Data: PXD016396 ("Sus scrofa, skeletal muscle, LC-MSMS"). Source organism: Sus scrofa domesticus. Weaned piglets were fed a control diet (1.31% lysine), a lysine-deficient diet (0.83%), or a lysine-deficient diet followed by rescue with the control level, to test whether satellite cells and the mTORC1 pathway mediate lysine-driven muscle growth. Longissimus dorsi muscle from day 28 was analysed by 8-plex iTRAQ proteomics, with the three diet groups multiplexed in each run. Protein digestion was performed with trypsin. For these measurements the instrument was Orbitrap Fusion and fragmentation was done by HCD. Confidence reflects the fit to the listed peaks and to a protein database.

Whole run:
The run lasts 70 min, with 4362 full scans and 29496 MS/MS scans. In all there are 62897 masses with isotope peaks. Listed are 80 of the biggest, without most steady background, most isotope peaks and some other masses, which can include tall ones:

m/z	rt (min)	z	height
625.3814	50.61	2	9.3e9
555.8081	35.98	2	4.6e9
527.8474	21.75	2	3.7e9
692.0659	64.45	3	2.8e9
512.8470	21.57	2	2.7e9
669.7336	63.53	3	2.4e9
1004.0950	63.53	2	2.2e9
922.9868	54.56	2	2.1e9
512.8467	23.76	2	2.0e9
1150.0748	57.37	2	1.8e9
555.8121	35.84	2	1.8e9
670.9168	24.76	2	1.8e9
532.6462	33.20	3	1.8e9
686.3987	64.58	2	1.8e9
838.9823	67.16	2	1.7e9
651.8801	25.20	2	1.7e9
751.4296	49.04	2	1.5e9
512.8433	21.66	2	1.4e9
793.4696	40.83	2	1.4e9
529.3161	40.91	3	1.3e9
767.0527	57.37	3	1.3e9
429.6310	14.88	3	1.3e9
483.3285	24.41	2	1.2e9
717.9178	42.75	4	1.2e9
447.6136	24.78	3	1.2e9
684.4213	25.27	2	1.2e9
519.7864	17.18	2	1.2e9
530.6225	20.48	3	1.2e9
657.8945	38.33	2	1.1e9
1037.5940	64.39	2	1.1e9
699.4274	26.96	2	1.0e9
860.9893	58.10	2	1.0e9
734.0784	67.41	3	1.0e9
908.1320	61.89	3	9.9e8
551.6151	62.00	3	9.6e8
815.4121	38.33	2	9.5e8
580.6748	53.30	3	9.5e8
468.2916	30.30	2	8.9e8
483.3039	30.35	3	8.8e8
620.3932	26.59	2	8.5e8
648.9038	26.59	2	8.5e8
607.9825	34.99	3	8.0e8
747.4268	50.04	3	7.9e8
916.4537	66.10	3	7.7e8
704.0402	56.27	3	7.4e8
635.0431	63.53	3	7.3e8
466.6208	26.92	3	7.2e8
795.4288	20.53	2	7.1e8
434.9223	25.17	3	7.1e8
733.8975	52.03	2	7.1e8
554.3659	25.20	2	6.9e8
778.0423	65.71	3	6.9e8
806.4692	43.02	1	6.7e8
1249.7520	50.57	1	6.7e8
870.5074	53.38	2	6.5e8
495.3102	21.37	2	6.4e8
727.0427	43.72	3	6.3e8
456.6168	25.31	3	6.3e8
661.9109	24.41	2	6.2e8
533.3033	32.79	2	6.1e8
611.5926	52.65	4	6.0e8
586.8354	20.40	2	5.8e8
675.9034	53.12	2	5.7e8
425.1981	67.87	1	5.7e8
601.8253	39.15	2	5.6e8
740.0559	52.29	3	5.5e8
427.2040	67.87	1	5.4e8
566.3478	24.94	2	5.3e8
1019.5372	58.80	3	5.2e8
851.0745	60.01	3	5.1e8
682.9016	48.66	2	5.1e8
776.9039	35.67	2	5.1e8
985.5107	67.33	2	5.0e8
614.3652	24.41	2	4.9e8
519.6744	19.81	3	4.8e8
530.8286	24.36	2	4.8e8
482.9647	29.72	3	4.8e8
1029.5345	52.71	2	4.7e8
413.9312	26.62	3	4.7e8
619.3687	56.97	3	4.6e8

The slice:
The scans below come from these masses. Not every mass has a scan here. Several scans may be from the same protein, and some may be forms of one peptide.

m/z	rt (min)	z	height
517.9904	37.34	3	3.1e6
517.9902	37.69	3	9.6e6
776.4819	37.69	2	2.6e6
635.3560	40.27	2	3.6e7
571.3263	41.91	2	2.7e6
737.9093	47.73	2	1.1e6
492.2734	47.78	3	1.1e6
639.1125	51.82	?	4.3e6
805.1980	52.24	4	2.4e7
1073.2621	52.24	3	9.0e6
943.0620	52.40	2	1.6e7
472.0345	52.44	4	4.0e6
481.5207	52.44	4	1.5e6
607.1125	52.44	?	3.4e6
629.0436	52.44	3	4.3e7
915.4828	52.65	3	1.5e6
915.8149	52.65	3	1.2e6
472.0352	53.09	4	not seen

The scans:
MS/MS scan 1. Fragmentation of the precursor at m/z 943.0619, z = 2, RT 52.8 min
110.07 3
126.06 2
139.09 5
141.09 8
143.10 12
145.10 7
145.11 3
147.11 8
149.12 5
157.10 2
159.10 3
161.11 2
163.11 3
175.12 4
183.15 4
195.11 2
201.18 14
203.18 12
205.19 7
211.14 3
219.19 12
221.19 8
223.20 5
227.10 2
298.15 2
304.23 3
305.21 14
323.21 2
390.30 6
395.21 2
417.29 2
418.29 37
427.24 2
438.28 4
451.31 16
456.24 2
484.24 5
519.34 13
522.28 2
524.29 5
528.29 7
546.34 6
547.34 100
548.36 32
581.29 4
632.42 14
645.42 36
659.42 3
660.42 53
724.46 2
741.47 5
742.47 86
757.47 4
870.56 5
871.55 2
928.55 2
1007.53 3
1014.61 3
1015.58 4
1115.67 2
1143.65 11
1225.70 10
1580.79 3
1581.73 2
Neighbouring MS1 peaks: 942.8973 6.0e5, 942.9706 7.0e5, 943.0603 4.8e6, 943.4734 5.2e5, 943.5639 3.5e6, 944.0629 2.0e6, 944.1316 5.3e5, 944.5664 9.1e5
Matches:
1) (itraq8)-LEIPISGEPPPK(itraq8) [99%]
Source protein: Myosin-binding protein C, slow-type (A0A480SD24)
Fragment ions: 183.15 [int(IP-CO)]; 195.11 [int(PP)]; 211.14 [int(IP)]; 227.10 [int(EP)]; 390.30 [a1]; 418.29 [b1]; 451.31 [y1]; 484.24 [int(PISGE)]; 519.34 [a2]; 547.34 [b2]; 548.36 [y2]; 581.29 [int(PISGEP)]; 632.42 [a3]; 645.42 [y3]; 660.42 [b3]; 724.46 [y4-H2O]; 742.47 [y4]; 757.47 [b4]; 870.56 [b5]; 928.55 [y6]; 1014.61 [b7]; 1015.58 [y7]; 1143.65 [b8]; 1225.70 [y9]

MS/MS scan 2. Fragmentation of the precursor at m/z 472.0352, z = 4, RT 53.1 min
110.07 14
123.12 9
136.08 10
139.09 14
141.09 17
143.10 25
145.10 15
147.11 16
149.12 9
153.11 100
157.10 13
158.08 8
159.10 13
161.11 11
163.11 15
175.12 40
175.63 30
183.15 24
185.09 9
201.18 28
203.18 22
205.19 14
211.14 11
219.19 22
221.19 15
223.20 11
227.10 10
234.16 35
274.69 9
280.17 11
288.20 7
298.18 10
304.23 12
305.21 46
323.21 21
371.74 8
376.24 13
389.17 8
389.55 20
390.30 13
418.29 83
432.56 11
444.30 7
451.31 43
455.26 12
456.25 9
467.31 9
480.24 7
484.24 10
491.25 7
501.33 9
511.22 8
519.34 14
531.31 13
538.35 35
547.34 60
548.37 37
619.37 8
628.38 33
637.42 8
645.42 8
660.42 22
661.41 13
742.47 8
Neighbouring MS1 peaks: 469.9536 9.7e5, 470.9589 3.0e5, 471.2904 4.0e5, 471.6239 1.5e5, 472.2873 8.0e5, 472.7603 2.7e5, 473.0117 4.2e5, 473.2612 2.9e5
Same neutral mass as scan 1, in a different charge state and at about the same time. Recurring here: that scan's b1, b2, b3, y1, y2, y3 and y4.
Matches:
1) (itraq8)-LEIPISGEPPPK(itraq8) [99%]
Source protein: Myosin-binding protein C, slow-type (A0A480SD24)
Fragment ions: 274.69 [y2^2+]; 323.21 [y3^2+]; 371.74 [y4^2+]; 390.30 [a1]; 418.29 [b1]; 451.31 [y1]; 519.34 [a2]; 547.34 [b2]; 548.37 [y2]; 645.42 [y3]; 660.42 [b3]; 742.47 [y4]

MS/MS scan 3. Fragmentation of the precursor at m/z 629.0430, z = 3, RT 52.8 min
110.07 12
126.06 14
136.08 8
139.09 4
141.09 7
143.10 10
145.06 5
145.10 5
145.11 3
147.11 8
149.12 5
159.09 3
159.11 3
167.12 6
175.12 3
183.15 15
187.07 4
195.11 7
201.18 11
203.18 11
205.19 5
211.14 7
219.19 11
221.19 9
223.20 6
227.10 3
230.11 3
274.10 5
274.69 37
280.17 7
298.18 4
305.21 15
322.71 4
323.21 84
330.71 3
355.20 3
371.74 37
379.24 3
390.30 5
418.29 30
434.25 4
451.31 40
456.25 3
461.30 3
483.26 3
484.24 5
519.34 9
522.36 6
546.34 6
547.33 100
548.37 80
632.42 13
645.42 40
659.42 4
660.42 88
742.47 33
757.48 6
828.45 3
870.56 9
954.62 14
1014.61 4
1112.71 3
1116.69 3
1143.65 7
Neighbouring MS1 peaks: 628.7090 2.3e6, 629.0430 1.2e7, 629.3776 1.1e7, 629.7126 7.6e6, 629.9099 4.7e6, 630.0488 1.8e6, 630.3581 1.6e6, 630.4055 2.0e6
Same neutral mass as scan 1, in a different charge state and at about the same time. Shared peaks include that scan's b4, b5, b7, b8, y1, y2, y3 and y4.
Matches:
1) (itraq8)-LEIPISGEPPPK(itraq8) [99%]
Source protein: Myosin-binding protein C, slow-type (A0A480SD24)
Fragment ions: 145.06 [int(SG)]; 167.12 [int(PP-CO)]; 183.15 [int(IP-CO)]; 187.07 [int(GE)]; 195.11 [int(PP)]; 211.14 [int(IP)]; 227.10 [int(EP)]; 274.10 [int(SGE)]; 274.69 [y2^2+]; 280.17 [int(PIS-H2O)]; 298.18 [int(PIS)]; 323.21 [y3^2+]; 355.20 [int(PISG)]; 371.74 [y4^2+]; 390.30 [a1]; 418.29 [b1]; 451.31 [y1]; 484.24 [int(PISGE)]; 519.34 [a2]; 547.33 [b2]; 548.37 [y2]; 632.42 [a3]; 645.42 [y3]; 660.42 [b3]; 742.47 [y4]; 757.48 [b4]; 870.56 [b5]; 1014.61 [b7]; 1143.65 [b8]

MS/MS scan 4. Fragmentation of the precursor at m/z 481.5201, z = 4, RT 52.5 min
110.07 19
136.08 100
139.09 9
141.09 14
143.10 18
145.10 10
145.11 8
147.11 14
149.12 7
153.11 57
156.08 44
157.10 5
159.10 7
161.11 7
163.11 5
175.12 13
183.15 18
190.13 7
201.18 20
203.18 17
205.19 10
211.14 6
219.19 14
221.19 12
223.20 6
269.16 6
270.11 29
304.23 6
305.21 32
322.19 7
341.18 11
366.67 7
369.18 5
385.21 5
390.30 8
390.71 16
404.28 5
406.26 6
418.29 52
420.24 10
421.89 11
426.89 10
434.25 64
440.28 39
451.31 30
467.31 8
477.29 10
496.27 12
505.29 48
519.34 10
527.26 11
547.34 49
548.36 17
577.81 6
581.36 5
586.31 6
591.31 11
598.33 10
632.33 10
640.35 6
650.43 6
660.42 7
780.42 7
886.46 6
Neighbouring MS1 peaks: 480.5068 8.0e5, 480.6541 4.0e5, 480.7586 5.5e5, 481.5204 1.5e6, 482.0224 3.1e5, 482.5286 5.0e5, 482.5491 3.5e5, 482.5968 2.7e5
Matches: unassigned

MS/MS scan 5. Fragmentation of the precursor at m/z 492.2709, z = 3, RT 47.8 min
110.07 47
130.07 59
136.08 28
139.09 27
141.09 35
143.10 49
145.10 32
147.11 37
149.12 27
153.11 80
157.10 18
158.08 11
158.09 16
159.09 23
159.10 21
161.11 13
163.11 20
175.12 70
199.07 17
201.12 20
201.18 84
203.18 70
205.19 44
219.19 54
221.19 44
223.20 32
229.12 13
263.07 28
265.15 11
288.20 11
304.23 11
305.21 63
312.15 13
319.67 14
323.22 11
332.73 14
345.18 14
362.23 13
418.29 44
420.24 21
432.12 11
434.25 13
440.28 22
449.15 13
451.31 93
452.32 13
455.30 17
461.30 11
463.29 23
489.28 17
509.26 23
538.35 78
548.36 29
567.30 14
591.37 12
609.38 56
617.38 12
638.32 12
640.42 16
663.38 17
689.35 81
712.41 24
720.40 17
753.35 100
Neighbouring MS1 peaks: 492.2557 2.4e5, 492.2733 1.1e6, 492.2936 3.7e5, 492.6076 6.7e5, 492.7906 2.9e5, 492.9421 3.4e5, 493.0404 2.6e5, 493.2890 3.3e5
Matches:
1) (itraq8)-WM(ox)DLASK(itraq8) [90%]
Source protein: Myosin-binding protein C, slow-type (A0A480SD24)
Fragment ions: 159.09 [imm. W]; 451.31 [y1]; 463.29 [a1]; 538.35 [y2]; 591.37 [y3-H2O]; 609.38 [y3]; 638.32 [b2]; 689.35 [b3-CH4SO]; 753.35 [b3]

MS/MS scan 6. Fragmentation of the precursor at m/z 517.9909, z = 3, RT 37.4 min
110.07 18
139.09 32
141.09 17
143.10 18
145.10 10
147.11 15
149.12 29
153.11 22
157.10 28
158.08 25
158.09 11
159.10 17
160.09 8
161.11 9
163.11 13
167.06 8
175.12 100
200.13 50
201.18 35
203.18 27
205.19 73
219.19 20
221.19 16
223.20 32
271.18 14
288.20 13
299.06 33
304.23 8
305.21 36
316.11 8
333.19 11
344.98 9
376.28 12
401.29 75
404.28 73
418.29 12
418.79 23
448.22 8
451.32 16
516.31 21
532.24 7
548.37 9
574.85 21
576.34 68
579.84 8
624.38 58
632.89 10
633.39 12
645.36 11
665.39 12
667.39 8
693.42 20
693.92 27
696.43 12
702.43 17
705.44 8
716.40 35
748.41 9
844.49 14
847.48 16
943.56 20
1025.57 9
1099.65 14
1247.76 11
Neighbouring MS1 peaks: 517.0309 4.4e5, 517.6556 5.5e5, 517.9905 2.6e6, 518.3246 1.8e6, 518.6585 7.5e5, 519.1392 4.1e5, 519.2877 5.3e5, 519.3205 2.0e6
Matches:
1) (itraq8)-VK(itraq8)AEDLLR [99%]
Source protein: Myosin-binding protein C, slow-type (A0A480SD24)
Fragment ions: 158.09 [y1-NH3]; 175.12 [y1]; 271.18 [y2-NH3]; 288.20 [y2]; 316.11 [int(AED)]; 376.28 [a1]; 401.29 [y3]; 404.28 [b1]; 418.79 [b2^2+]; 516.31 [y4]; 574.85 [y7^2+]; 576.34 [b5^2+]; 624.38 [b6-NH3^2+]; 632.89 [b6^2+]; 633.39 [int(K(itraq8)AE)]; 645.36 [y5]; 716.40 [y6]; 748.41 [int(K(itraq8)AED)]; 1247.76 [b6-NH3]

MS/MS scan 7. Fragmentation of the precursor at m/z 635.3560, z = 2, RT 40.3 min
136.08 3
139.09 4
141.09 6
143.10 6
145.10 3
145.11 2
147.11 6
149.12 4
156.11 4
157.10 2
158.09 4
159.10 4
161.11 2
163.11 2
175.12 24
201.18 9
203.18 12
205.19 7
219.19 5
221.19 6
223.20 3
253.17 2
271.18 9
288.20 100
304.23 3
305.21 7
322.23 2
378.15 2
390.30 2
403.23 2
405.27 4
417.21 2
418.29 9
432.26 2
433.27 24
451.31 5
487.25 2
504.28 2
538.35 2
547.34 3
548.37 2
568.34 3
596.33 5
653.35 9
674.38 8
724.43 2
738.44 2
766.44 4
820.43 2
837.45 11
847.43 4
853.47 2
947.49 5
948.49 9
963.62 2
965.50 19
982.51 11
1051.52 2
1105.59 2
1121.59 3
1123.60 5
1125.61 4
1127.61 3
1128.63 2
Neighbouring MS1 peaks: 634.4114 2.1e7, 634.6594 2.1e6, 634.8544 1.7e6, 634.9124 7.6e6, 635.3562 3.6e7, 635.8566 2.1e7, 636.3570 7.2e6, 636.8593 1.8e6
Matches:
1) (itraq8)-QYGITDLR [99%]
Source protein: Myosin-binding protein C, slow-type (A0A480SD24)
Fragment ions: 136.08 [imm. Y]; 158.09 [y1-NH3]; 175.12 [y1]; 271.18 [y2-NH3]; 288.20 [y2]; 403.23 [y3]; 405.27 [a1]; 433.27 [b1]; 487.25 [y4-NH3]; 504.28 [y4]; 568.34 [a2]; 596.33 [b2]; 653.35 [b3]; 674.38 [y6]; 738.44 [a4]; 766.44 [b4]; 820.43 [y7-NH3]; 837.45 [y7]; 965.50 [b6-NH3]; 982.51 [b6]

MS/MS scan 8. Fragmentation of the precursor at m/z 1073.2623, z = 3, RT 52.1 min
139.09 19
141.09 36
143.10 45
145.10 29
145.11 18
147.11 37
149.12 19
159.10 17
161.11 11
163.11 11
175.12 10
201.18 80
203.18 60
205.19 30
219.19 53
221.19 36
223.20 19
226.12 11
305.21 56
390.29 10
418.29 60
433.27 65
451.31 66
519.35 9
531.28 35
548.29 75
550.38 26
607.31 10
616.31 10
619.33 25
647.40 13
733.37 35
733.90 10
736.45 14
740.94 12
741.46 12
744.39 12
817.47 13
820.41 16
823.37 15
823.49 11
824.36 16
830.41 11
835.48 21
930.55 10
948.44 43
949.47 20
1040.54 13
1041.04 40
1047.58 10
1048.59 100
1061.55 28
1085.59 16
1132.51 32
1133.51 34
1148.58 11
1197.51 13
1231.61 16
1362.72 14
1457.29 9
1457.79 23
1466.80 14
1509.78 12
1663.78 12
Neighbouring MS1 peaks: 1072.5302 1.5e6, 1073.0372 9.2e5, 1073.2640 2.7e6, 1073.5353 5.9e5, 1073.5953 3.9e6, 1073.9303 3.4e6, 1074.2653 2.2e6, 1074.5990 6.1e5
Matches:
1) (itraq8)-QN(deam)ANSQLSTLFVEK(itraq8)PQSGEVK(itraq8) [99%]
Source protein: Myosin-binding protein C, slow-type (A0A480SD24)
Fragment ions: 433.27 [b1]; 451.31 [y1]; 531.28 [b2-NH3]; 548.29 [b2]; 550.38 [y2]; 619.33 [b3]; 733.37 [b4]; 736.45 [y4]; 740.94 [y8^2+]; 820.41 [b5]; 823.49 [y5]; 948.44 [b6]; 1048.59 [y7]; 1061.55 [b7]; 1085.59 [b14^2+]; 1148.58 [b8]; 1231.61 [b9-H2O]; 1362.72 [b10]; 1509.78 [b11]

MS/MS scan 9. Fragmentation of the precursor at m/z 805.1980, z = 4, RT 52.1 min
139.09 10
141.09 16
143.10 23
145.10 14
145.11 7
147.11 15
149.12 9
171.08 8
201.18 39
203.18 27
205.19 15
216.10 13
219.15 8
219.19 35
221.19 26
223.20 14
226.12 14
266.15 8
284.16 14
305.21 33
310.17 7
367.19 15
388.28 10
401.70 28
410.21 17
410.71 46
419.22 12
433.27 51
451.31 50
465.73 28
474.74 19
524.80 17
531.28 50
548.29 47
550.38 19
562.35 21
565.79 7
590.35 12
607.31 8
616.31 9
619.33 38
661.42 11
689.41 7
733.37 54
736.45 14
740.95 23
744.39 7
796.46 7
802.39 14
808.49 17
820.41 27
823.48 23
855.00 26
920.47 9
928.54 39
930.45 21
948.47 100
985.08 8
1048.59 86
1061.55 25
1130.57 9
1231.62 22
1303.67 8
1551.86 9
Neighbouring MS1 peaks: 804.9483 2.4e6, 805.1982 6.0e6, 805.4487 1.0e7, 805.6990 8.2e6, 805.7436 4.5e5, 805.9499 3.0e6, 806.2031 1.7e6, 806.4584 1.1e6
The same neutral mass as scan 8, at another charge and at about the same time. The peaks in common include scan 8's b6, b7, y1, y2, y4, y5, y7 and y8^2+.
Matches:
1) (itraq8)-QN(deam)ANSQLSTLFVEK(itraq8)PQSGEVK(itraq8) [98%]
Source protein: Myosin-binding protein C, slow-type (A0A480SD24)
Fragment ions: 216.10 [int(SQ)]; 226.12 [int(PQ)]; 433.27 [b1]; 451.31 [y1]; 524.80 [y7^2+]; 548.29 [b2]; 550.38 [y2]; 562.35 [int(EK(itraq8))]; 619.33 [b3]; 661.42 [y3-H2O]; 733.37 [b4]; 736.45 [y4]; 740.95 [y8^2+]; 796.46 [y9-H2O^2+]; 802.39 [b5-H2O]; 808.49 [int(FVEK(itraq8))]; 820.41 [b5]; 823.48 [y5]; 855.00 [y10^2+]; 920.47 [a6]; 928.54 [y11^2+]; 930.45 [b6-H2O]; 948.47 [b6]; 985.08 [y12^2+]; 1048.59 [y7]; 1061.55 [b7]; 1130.57 [b8-H2O]; 1231.62 [b9-H2O]

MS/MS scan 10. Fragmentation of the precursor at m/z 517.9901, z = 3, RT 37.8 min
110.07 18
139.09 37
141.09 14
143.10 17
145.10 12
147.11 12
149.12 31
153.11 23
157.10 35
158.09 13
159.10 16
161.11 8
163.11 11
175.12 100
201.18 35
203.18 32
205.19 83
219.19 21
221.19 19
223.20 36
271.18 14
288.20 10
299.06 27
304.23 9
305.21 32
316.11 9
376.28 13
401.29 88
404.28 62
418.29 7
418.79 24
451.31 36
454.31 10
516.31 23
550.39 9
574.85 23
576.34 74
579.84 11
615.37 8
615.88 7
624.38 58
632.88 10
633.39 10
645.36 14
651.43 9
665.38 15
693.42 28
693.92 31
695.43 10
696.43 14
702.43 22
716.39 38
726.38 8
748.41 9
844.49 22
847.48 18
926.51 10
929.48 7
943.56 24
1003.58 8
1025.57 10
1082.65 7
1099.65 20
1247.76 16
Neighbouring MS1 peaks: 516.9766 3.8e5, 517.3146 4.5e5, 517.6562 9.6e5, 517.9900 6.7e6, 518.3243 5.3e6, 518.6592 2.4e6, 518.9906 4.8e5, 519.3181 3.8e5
The same precursor as scan 6 and at about the same time. Recurring here: that scan's b6^2+, y1, y2, y3, y4, y5, y6 and y7^2+.
Matches:
1) (itraq8)-VK(itraq8)AEDLLR [99%]
Source protein: Myosin-binding protein C, slow-type (A0A480SD24)
Fragment ions: 158.09 [y1-NH3]; 175.12 [y1]; 271.18 [y2-NH3]; 288.20 [y2]; 316.11 [int(AED)]; 376.28 [a1]; 401.29 [y3]; 404.28 [b1]; 418.79 [b2^2+]; 454.31 [b3^2+]; 516.31 [y4]; 574.85 [y7^2+]; 576.34 [b5^2+]; 624.38 [b6-NH3^2+]; 632.88 [b6^2+]; 633.39 [int(K(itraq8)AE)]; 645.36 [y5]; 716.39 [y6]; 1247.76 [b6-NH3]

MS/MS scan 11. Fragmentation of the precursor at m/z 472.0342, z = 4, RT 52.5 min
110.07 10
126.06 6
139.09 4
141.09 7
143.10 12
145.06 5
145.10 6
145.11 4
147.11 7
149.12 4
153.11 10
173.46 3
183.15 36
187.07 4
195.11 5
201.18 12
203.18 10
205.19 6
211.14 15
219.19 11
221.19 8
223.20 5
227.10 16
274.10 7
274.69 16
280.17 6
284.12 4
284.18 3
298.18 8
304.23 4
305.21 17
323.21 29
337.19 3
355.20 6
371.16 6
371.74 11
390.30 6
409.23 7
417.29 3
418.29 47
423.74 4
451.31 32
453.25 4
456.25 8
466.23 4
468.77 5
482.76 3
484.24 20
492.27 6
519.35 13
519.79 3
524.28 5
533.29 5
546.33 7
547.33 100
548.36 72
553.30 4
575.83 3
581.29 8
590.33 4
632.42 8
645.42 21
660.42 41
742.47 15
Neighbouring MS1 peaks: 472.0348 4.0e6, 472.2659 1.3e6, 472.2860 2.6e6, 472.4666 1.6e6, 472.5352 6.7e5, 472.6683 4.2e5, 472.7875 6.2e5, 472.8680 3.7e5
The same neutral mass as scan 3, at another charge and at about the same time. The peaks in common include scan 3's b3, y1, y2, y2^2+, y3, y3^2+, y4 and y4^2+.
Matches:
1) (itraq8)-LEIPISGEPPPK(itraq8) [99%]
Source protein: Myosin-binding protein C, slow-type (A0A480SD24)
Fragment ions: 145.06 [int(SG)]; 183.15 [int(IP-CO)]; 187.07 [int(GE)]; 195.11 [int(PP)]; 211.14 [int(IP)]; 227.10 [int(EP)]; 274.10 [int(SGE)]; 274.69 [y2^2+]; 284.12 [int(GEP)]; 323.21 [y3^2+]; 371.16 [int(SGEP)]; 371.74 [y4^2+]; 390.30 [a1]; 418.29 [b1]; 451.31 [y1]; 547.33 [b2]; 548.36 [y2]; 581.29 [int(PISGEP)]; 632.42 [a3]; 645.42 [y3]; 660.42 [b3]; 742.47 [y4]

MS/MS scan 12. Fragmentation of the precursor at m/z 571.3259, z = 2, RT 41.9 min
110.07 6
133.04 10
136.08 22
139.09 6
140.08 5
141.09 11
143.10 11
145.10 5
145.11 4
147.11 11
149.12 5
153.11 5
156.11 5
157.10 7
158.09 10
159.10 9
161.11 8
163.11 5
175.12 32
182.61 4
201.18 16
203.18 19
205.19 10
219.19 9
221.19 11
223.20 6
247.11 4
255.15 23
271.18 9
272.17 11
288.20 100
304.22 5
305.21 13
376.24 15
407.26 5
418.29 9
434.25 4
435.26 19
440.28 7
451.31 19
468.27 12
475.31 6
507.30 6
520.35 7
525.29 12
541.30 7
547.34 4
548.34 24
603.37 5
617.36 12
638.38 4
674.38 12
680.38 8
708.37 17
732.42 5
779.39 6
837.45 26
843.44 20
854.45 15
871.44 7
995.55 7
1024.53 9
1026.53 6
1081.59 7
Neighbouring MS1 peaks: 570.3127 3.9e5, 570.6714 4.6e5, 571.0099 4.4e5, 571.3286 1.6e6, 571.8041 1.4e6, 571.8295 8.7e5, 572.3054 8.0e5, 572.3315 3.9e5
Relative to scan 7, this peptide measures about 128.06 Da lighter. The peaks in common include scan 7's y1, y2 and y6. Moved by the same mass: that scan's b2 to 468.27 (b1 here), b3 to 525.29 (b2 here), b4 to 638.38 (b3 here), b6 to 854.45 (b5 here).
Matches:
1) (itraq8)-YGITDLR [95%]
Source protein: Myosin-binding protein C, slow-type (A0A480SD24)
Fragment ions: 136.08 [imm. Y]; 158.09 [y1-NH3]; 175.12 [y1]; 271.18 [y2-NH3]; 288.20 [y2]; 440.28 [a1]; 468.27 [b1]; 525.29 [b2]; 617.36 [y5]; 638.38 [b3]; 674.38 [y6]; 854.45 [b5]

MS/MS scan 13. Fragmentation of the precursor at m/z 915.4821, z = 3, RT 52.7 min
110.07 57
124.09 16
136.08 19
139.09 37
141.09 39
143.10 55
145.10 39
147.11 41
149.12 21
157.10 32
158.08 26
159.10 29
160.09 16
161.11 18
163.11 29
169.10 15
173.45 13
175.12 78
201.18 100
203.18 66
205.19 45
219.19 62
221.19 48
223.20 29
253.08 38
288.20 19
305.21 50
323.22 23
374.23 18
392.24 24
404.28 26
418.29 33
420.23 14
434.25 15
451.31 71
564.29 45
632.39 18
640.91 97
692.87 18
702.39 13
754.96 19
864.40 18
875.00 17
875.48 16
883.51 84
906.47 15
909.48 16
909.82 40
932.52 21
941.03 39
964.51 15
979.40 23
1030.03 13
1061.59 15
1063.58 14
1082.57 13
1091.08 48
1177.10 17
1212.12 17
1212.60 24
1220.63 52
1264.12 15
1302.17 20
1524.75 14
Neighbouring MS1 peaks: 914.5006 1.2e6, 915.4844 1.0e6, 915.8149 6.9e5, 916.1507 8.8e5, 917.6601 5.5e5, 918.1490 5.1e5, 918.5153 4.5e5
Matches:
1) (itraq8)-SGDGQDDAGELDFSGLLK(itraq8)RR [90%]
Source protein: Myosin-binding protein C, slow-type (A0A480SD24)
Fragment ions: 175.12 [y1]; 392.24 [b1]; 564.29 [b3]; 632.39 [y8-NH3^2+]; 640.91 [y8^2+]; 754.96 [y10^2+]; 864.40 [b6]; 875.00 [y13-NH3^2+]; 883.51 [y13^2+]; 909.48 [precursor-H2O^3+]; 909.82 [precursor-NH3^3+]; 932.52 [y14-NH3^2+]; 941.03 [y14^2+]; 1082.57 [y17-NH3^2+]; 1091.08 [y17^2+]; 1177.10 [y19^2+]

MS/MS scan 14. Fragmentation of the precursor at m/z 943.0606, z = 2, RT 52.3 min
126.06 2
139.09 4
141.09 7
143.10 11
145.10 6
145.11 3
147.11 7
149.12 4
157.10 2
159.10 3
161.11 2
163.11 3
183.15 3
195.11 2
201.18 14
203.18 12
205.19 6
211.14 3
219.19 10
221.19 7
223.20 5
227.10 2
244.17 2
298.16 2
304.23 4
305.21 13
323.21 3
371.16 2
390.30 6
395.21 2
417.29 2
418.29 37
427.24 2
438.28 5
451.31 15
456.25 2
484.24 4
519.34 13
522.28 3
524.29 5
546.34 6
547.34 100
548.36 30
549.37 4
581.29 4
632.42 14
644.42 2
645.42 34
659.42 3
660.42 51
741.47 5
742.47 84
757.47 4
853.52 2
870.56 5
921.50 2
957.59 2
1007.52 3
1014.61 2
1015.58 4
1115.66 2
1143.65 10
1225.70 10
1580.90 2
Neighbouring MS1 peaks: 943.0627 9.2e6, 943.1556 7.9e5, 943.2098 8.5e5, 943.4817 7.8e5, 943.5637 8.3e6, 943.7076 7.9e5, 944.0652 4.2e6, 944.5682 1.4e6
Same neutral mass as scan 3, at another charge. Shared peaks include that scan's b3, b4, b5, b7, b8, y1, y3 and y4.
Matches:
1) (itraq8)-LEIPISGEPPPK(itraq8) [99%]
Source protein: Myosin-binding protein C, slow-type (A0A480SD24)
Fragment ions: 183.15 [int(IP-CO)]; 195.11 [int(PP)]; 211.14 [int(IP)]; 227.10 [int(EP)]; 371.16 [int(SGEP)]; 390.30 [a1]; 418.29 [b1]; 451.31 [y1]; 484.24 [int(PISGE)]; 519.34 [a2]; 547.34 [b2]; 581.29 [int(PISGEP)]; 632.42 [a3]; 645.42 [y3]; 660.42 [b3]; 742.47 [y4]; 757.47 [b4]; 870.56 [b5]; 957.59 [b6]; 1014.61 [b7]; 1015.58 [y7]; 1115.66 [a8]; 1143.65 [b8]; 1225.70 [y9]

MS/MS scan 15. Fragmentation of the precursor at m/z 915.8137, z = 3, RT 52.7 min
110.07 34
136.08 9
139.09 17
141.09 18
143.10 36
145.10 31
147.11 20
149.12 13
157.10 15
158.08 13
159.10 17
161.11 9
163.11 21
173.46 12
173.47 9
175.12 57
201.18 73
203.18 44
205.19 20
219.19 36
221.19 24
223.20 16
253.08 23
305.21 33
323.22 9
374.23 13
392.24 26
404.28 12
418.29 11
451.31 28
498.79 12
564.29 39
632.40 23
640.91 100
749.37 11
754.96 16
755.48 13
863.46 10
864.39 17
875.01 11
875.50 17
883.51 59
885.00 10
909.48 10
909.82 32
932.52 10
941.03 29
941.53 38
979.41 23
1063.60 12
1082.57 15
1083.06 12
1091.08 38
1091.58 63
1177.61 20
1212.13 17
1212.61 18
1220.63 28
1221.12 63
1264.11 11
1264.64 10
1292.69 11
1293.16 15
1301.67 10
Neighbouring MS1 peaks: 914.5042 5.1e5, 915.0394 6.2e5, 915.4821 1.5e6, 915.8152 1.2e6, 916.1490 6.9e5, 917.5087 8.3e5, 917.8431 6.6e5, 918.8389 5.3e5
Matches:
1) (itraq8)-SGDGQDDAGELDFSGLLK(itraq8)RR as its M+1 isotope [90%]
Source protein: Myosin-binding protein C, slow-type (A0A480SD24)
Fragment ions: 175.12 [y1]; 392.24 [b1]; 564.29 [b3]; 632.40 [y8-NH3^2+]; 640.91 [y8^2+]; 749.37 [b5]; 754.96 [y10^2+]; 864.39 [b6]; 875.01 [y13-NH3^2+]; 883.51 [y13^2+]; 909.48 [precursor-H2O^3+]; 909.82 [precursor-NH3^3+]; 932.52 [y14-NH3^2+]; 941.03 [y14^2+]; 941.53 [y14^2+ isotope]; 979.41 [b7]; 1082.57 [y17-NH3^2+]; 1091.08 [y17^2+]; 1091.58 [y17^2+ isotope]

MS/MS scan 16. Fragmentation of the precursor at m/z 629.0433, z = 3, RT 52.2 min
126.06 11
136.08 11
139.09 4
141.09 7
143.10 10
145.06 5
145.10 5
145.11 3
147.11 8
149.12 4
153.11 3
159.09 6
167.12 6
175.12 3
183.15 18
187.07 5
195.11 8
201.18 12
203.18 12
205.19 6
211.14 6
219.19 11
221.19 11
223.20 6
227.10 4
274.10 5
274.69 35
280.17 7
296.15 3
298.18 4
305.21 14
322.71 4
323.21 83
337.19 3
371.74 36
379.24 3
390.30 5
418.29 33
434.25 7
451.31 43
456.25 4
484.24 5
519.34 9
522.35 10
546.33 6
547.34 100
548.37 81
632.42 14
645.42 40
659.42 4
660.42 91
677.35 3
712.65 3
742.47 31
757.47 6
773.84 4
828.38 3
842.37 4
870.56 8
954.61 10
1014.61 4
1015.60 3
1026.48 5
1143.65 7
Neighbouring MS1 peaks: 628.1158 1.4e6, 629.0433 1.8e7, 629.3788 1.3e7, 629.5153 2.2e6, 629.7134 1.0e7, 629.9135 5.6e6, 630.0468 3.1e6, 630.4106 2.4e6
Same neutral mass as scan 11, in a different charge state and at about the same time. Recurring here: that scan's b3, y1, y2, y2^2+, y3, y3^2+, y4 and y4^2+.
Matches:
1) (itraq8)-LEIPISGEPPPK(itraq8) [99%]
Source protein: Myosin-binding protein C, slow-type (A0A480SD24)
Fragment ions: 145.06 [int(SG)]; 167.12 [int(PP-CO)]; 183.15 [int(IP-CO)]; 187.07 [int(GE)]; 195.11 [int(PP)]; 211.14 [int(IP)]; 227.10 [int(EP)]; 274.10 [int(SGE)]; 274.69 [y2^2+]; 280.17 [int(PIS-H2O)]; 298.18 [int(PIS)]; 323.21 [y3^2+]; 371.74 [y4^2+]; 390.30 [a1]; 418.29 [b1]; 451.31 [y1]; 484.24 [int(PISGE)]; 519.34 [a2]; 547.34 [b2]; 548.37 [y2]; 632.42 [a3]; 645.42 [y3]; 660.42 [b3]; 742.47 [y4]; 757.47 [b4]; 870.56 [b5]; 1014.61 [b7]; 1143.65 [b8]

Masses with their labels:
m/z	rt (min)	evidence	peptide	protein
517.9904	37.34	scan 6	(itraq8)-VK(itraq8)AEDLLR	Myosin-binding protein C, slow-type (A0A480SD24)
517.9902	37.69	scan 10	(itraq8)-VK(itraq8)AEDLLR	Myosin-binding protein C, slow-type (A0A480SD24)
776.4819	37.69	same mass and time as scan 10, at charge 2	(itraq8)-VK(itraq8)AEDLLR	Myosin-binding protein C, slow-type (A0A480SD24)
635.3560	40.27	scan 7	(itraq8)-QYGITDLR	Myosin-binding protein C, slow-type (A0A480SD24)
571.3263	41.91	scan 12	(itraq8)-YGITDLR	Myosin-binding protein C, slow-type (A0A480SD24)
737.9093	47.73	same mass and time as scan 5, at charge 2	(itraq8)-WM(ox)DLASK(itraq8)	Myosin-binding protein C, slow-type (A0A480SD24)
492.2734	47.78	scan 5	(itraq8)-WM(ox)DLASK(itraq8)	Myosin-binding protein C, slow-type (A0A480SD24)
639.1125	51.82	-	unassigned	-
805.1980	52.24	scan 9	(itraq8)-QN(deam)ANSQLSTLFVEK(itraq8)PQSGEVK(itraq8)	Myosin-binding protein C, slow-type (A0A480SD24)
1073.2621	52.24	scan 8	(itraq8)-QN(deam)ANSQLSTLFVEK(itraq8)PQSGEVK(itraq8)	Myosin-binding protein C, slow-type (A0A480SD24)
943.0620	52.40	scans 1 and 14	(itraq8)-LEIPISGEPPPK(itraq8)	Myosin-binding protein C, slow-type (A0A480SD24)
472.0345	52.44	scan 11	(itraq8)-LEIPISGEPPPK(itraq8)	Myosin-binding protein C, slow-type (A0A480SD24)
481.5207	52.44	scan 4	unassigned	-
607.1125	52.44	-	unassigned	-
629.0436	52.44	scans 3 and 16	(itraq8)-LEIPISGEPPPK(itraq8)	Myosin-binding protein C, slow-type (A0A480SD24)
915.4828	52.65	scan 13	(itraq8)-SGDGQDDAGELDFSGLLK(itraq8)RR	Myosin-binding protein C, slow-type (A0A480SD24)
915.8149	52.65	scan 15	(itraq8)-SGDGQDDAGELDFSGLLK(itraq8)RR as its M+1 isotope	Myosin-binding protein C, slow-type (A0A480SD24)
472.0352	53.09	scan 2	(itraq8)-LEIPISGEPPPK(itraq8)	Myosin-binding protein C, slow-type (A0A480SD24)

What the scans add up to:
- Scans 1, 2, 3, 5, 6, 7, 8, 9, 10, 11, 12, 13, 14, 15 and 16: 7 peptides of Myosin-binding protein C, slow-type (A0A480SD24). These scans cover residues 77-97, 108-115, 126-132, 205-224, 255-262 and 572-583 of its 1150 residues.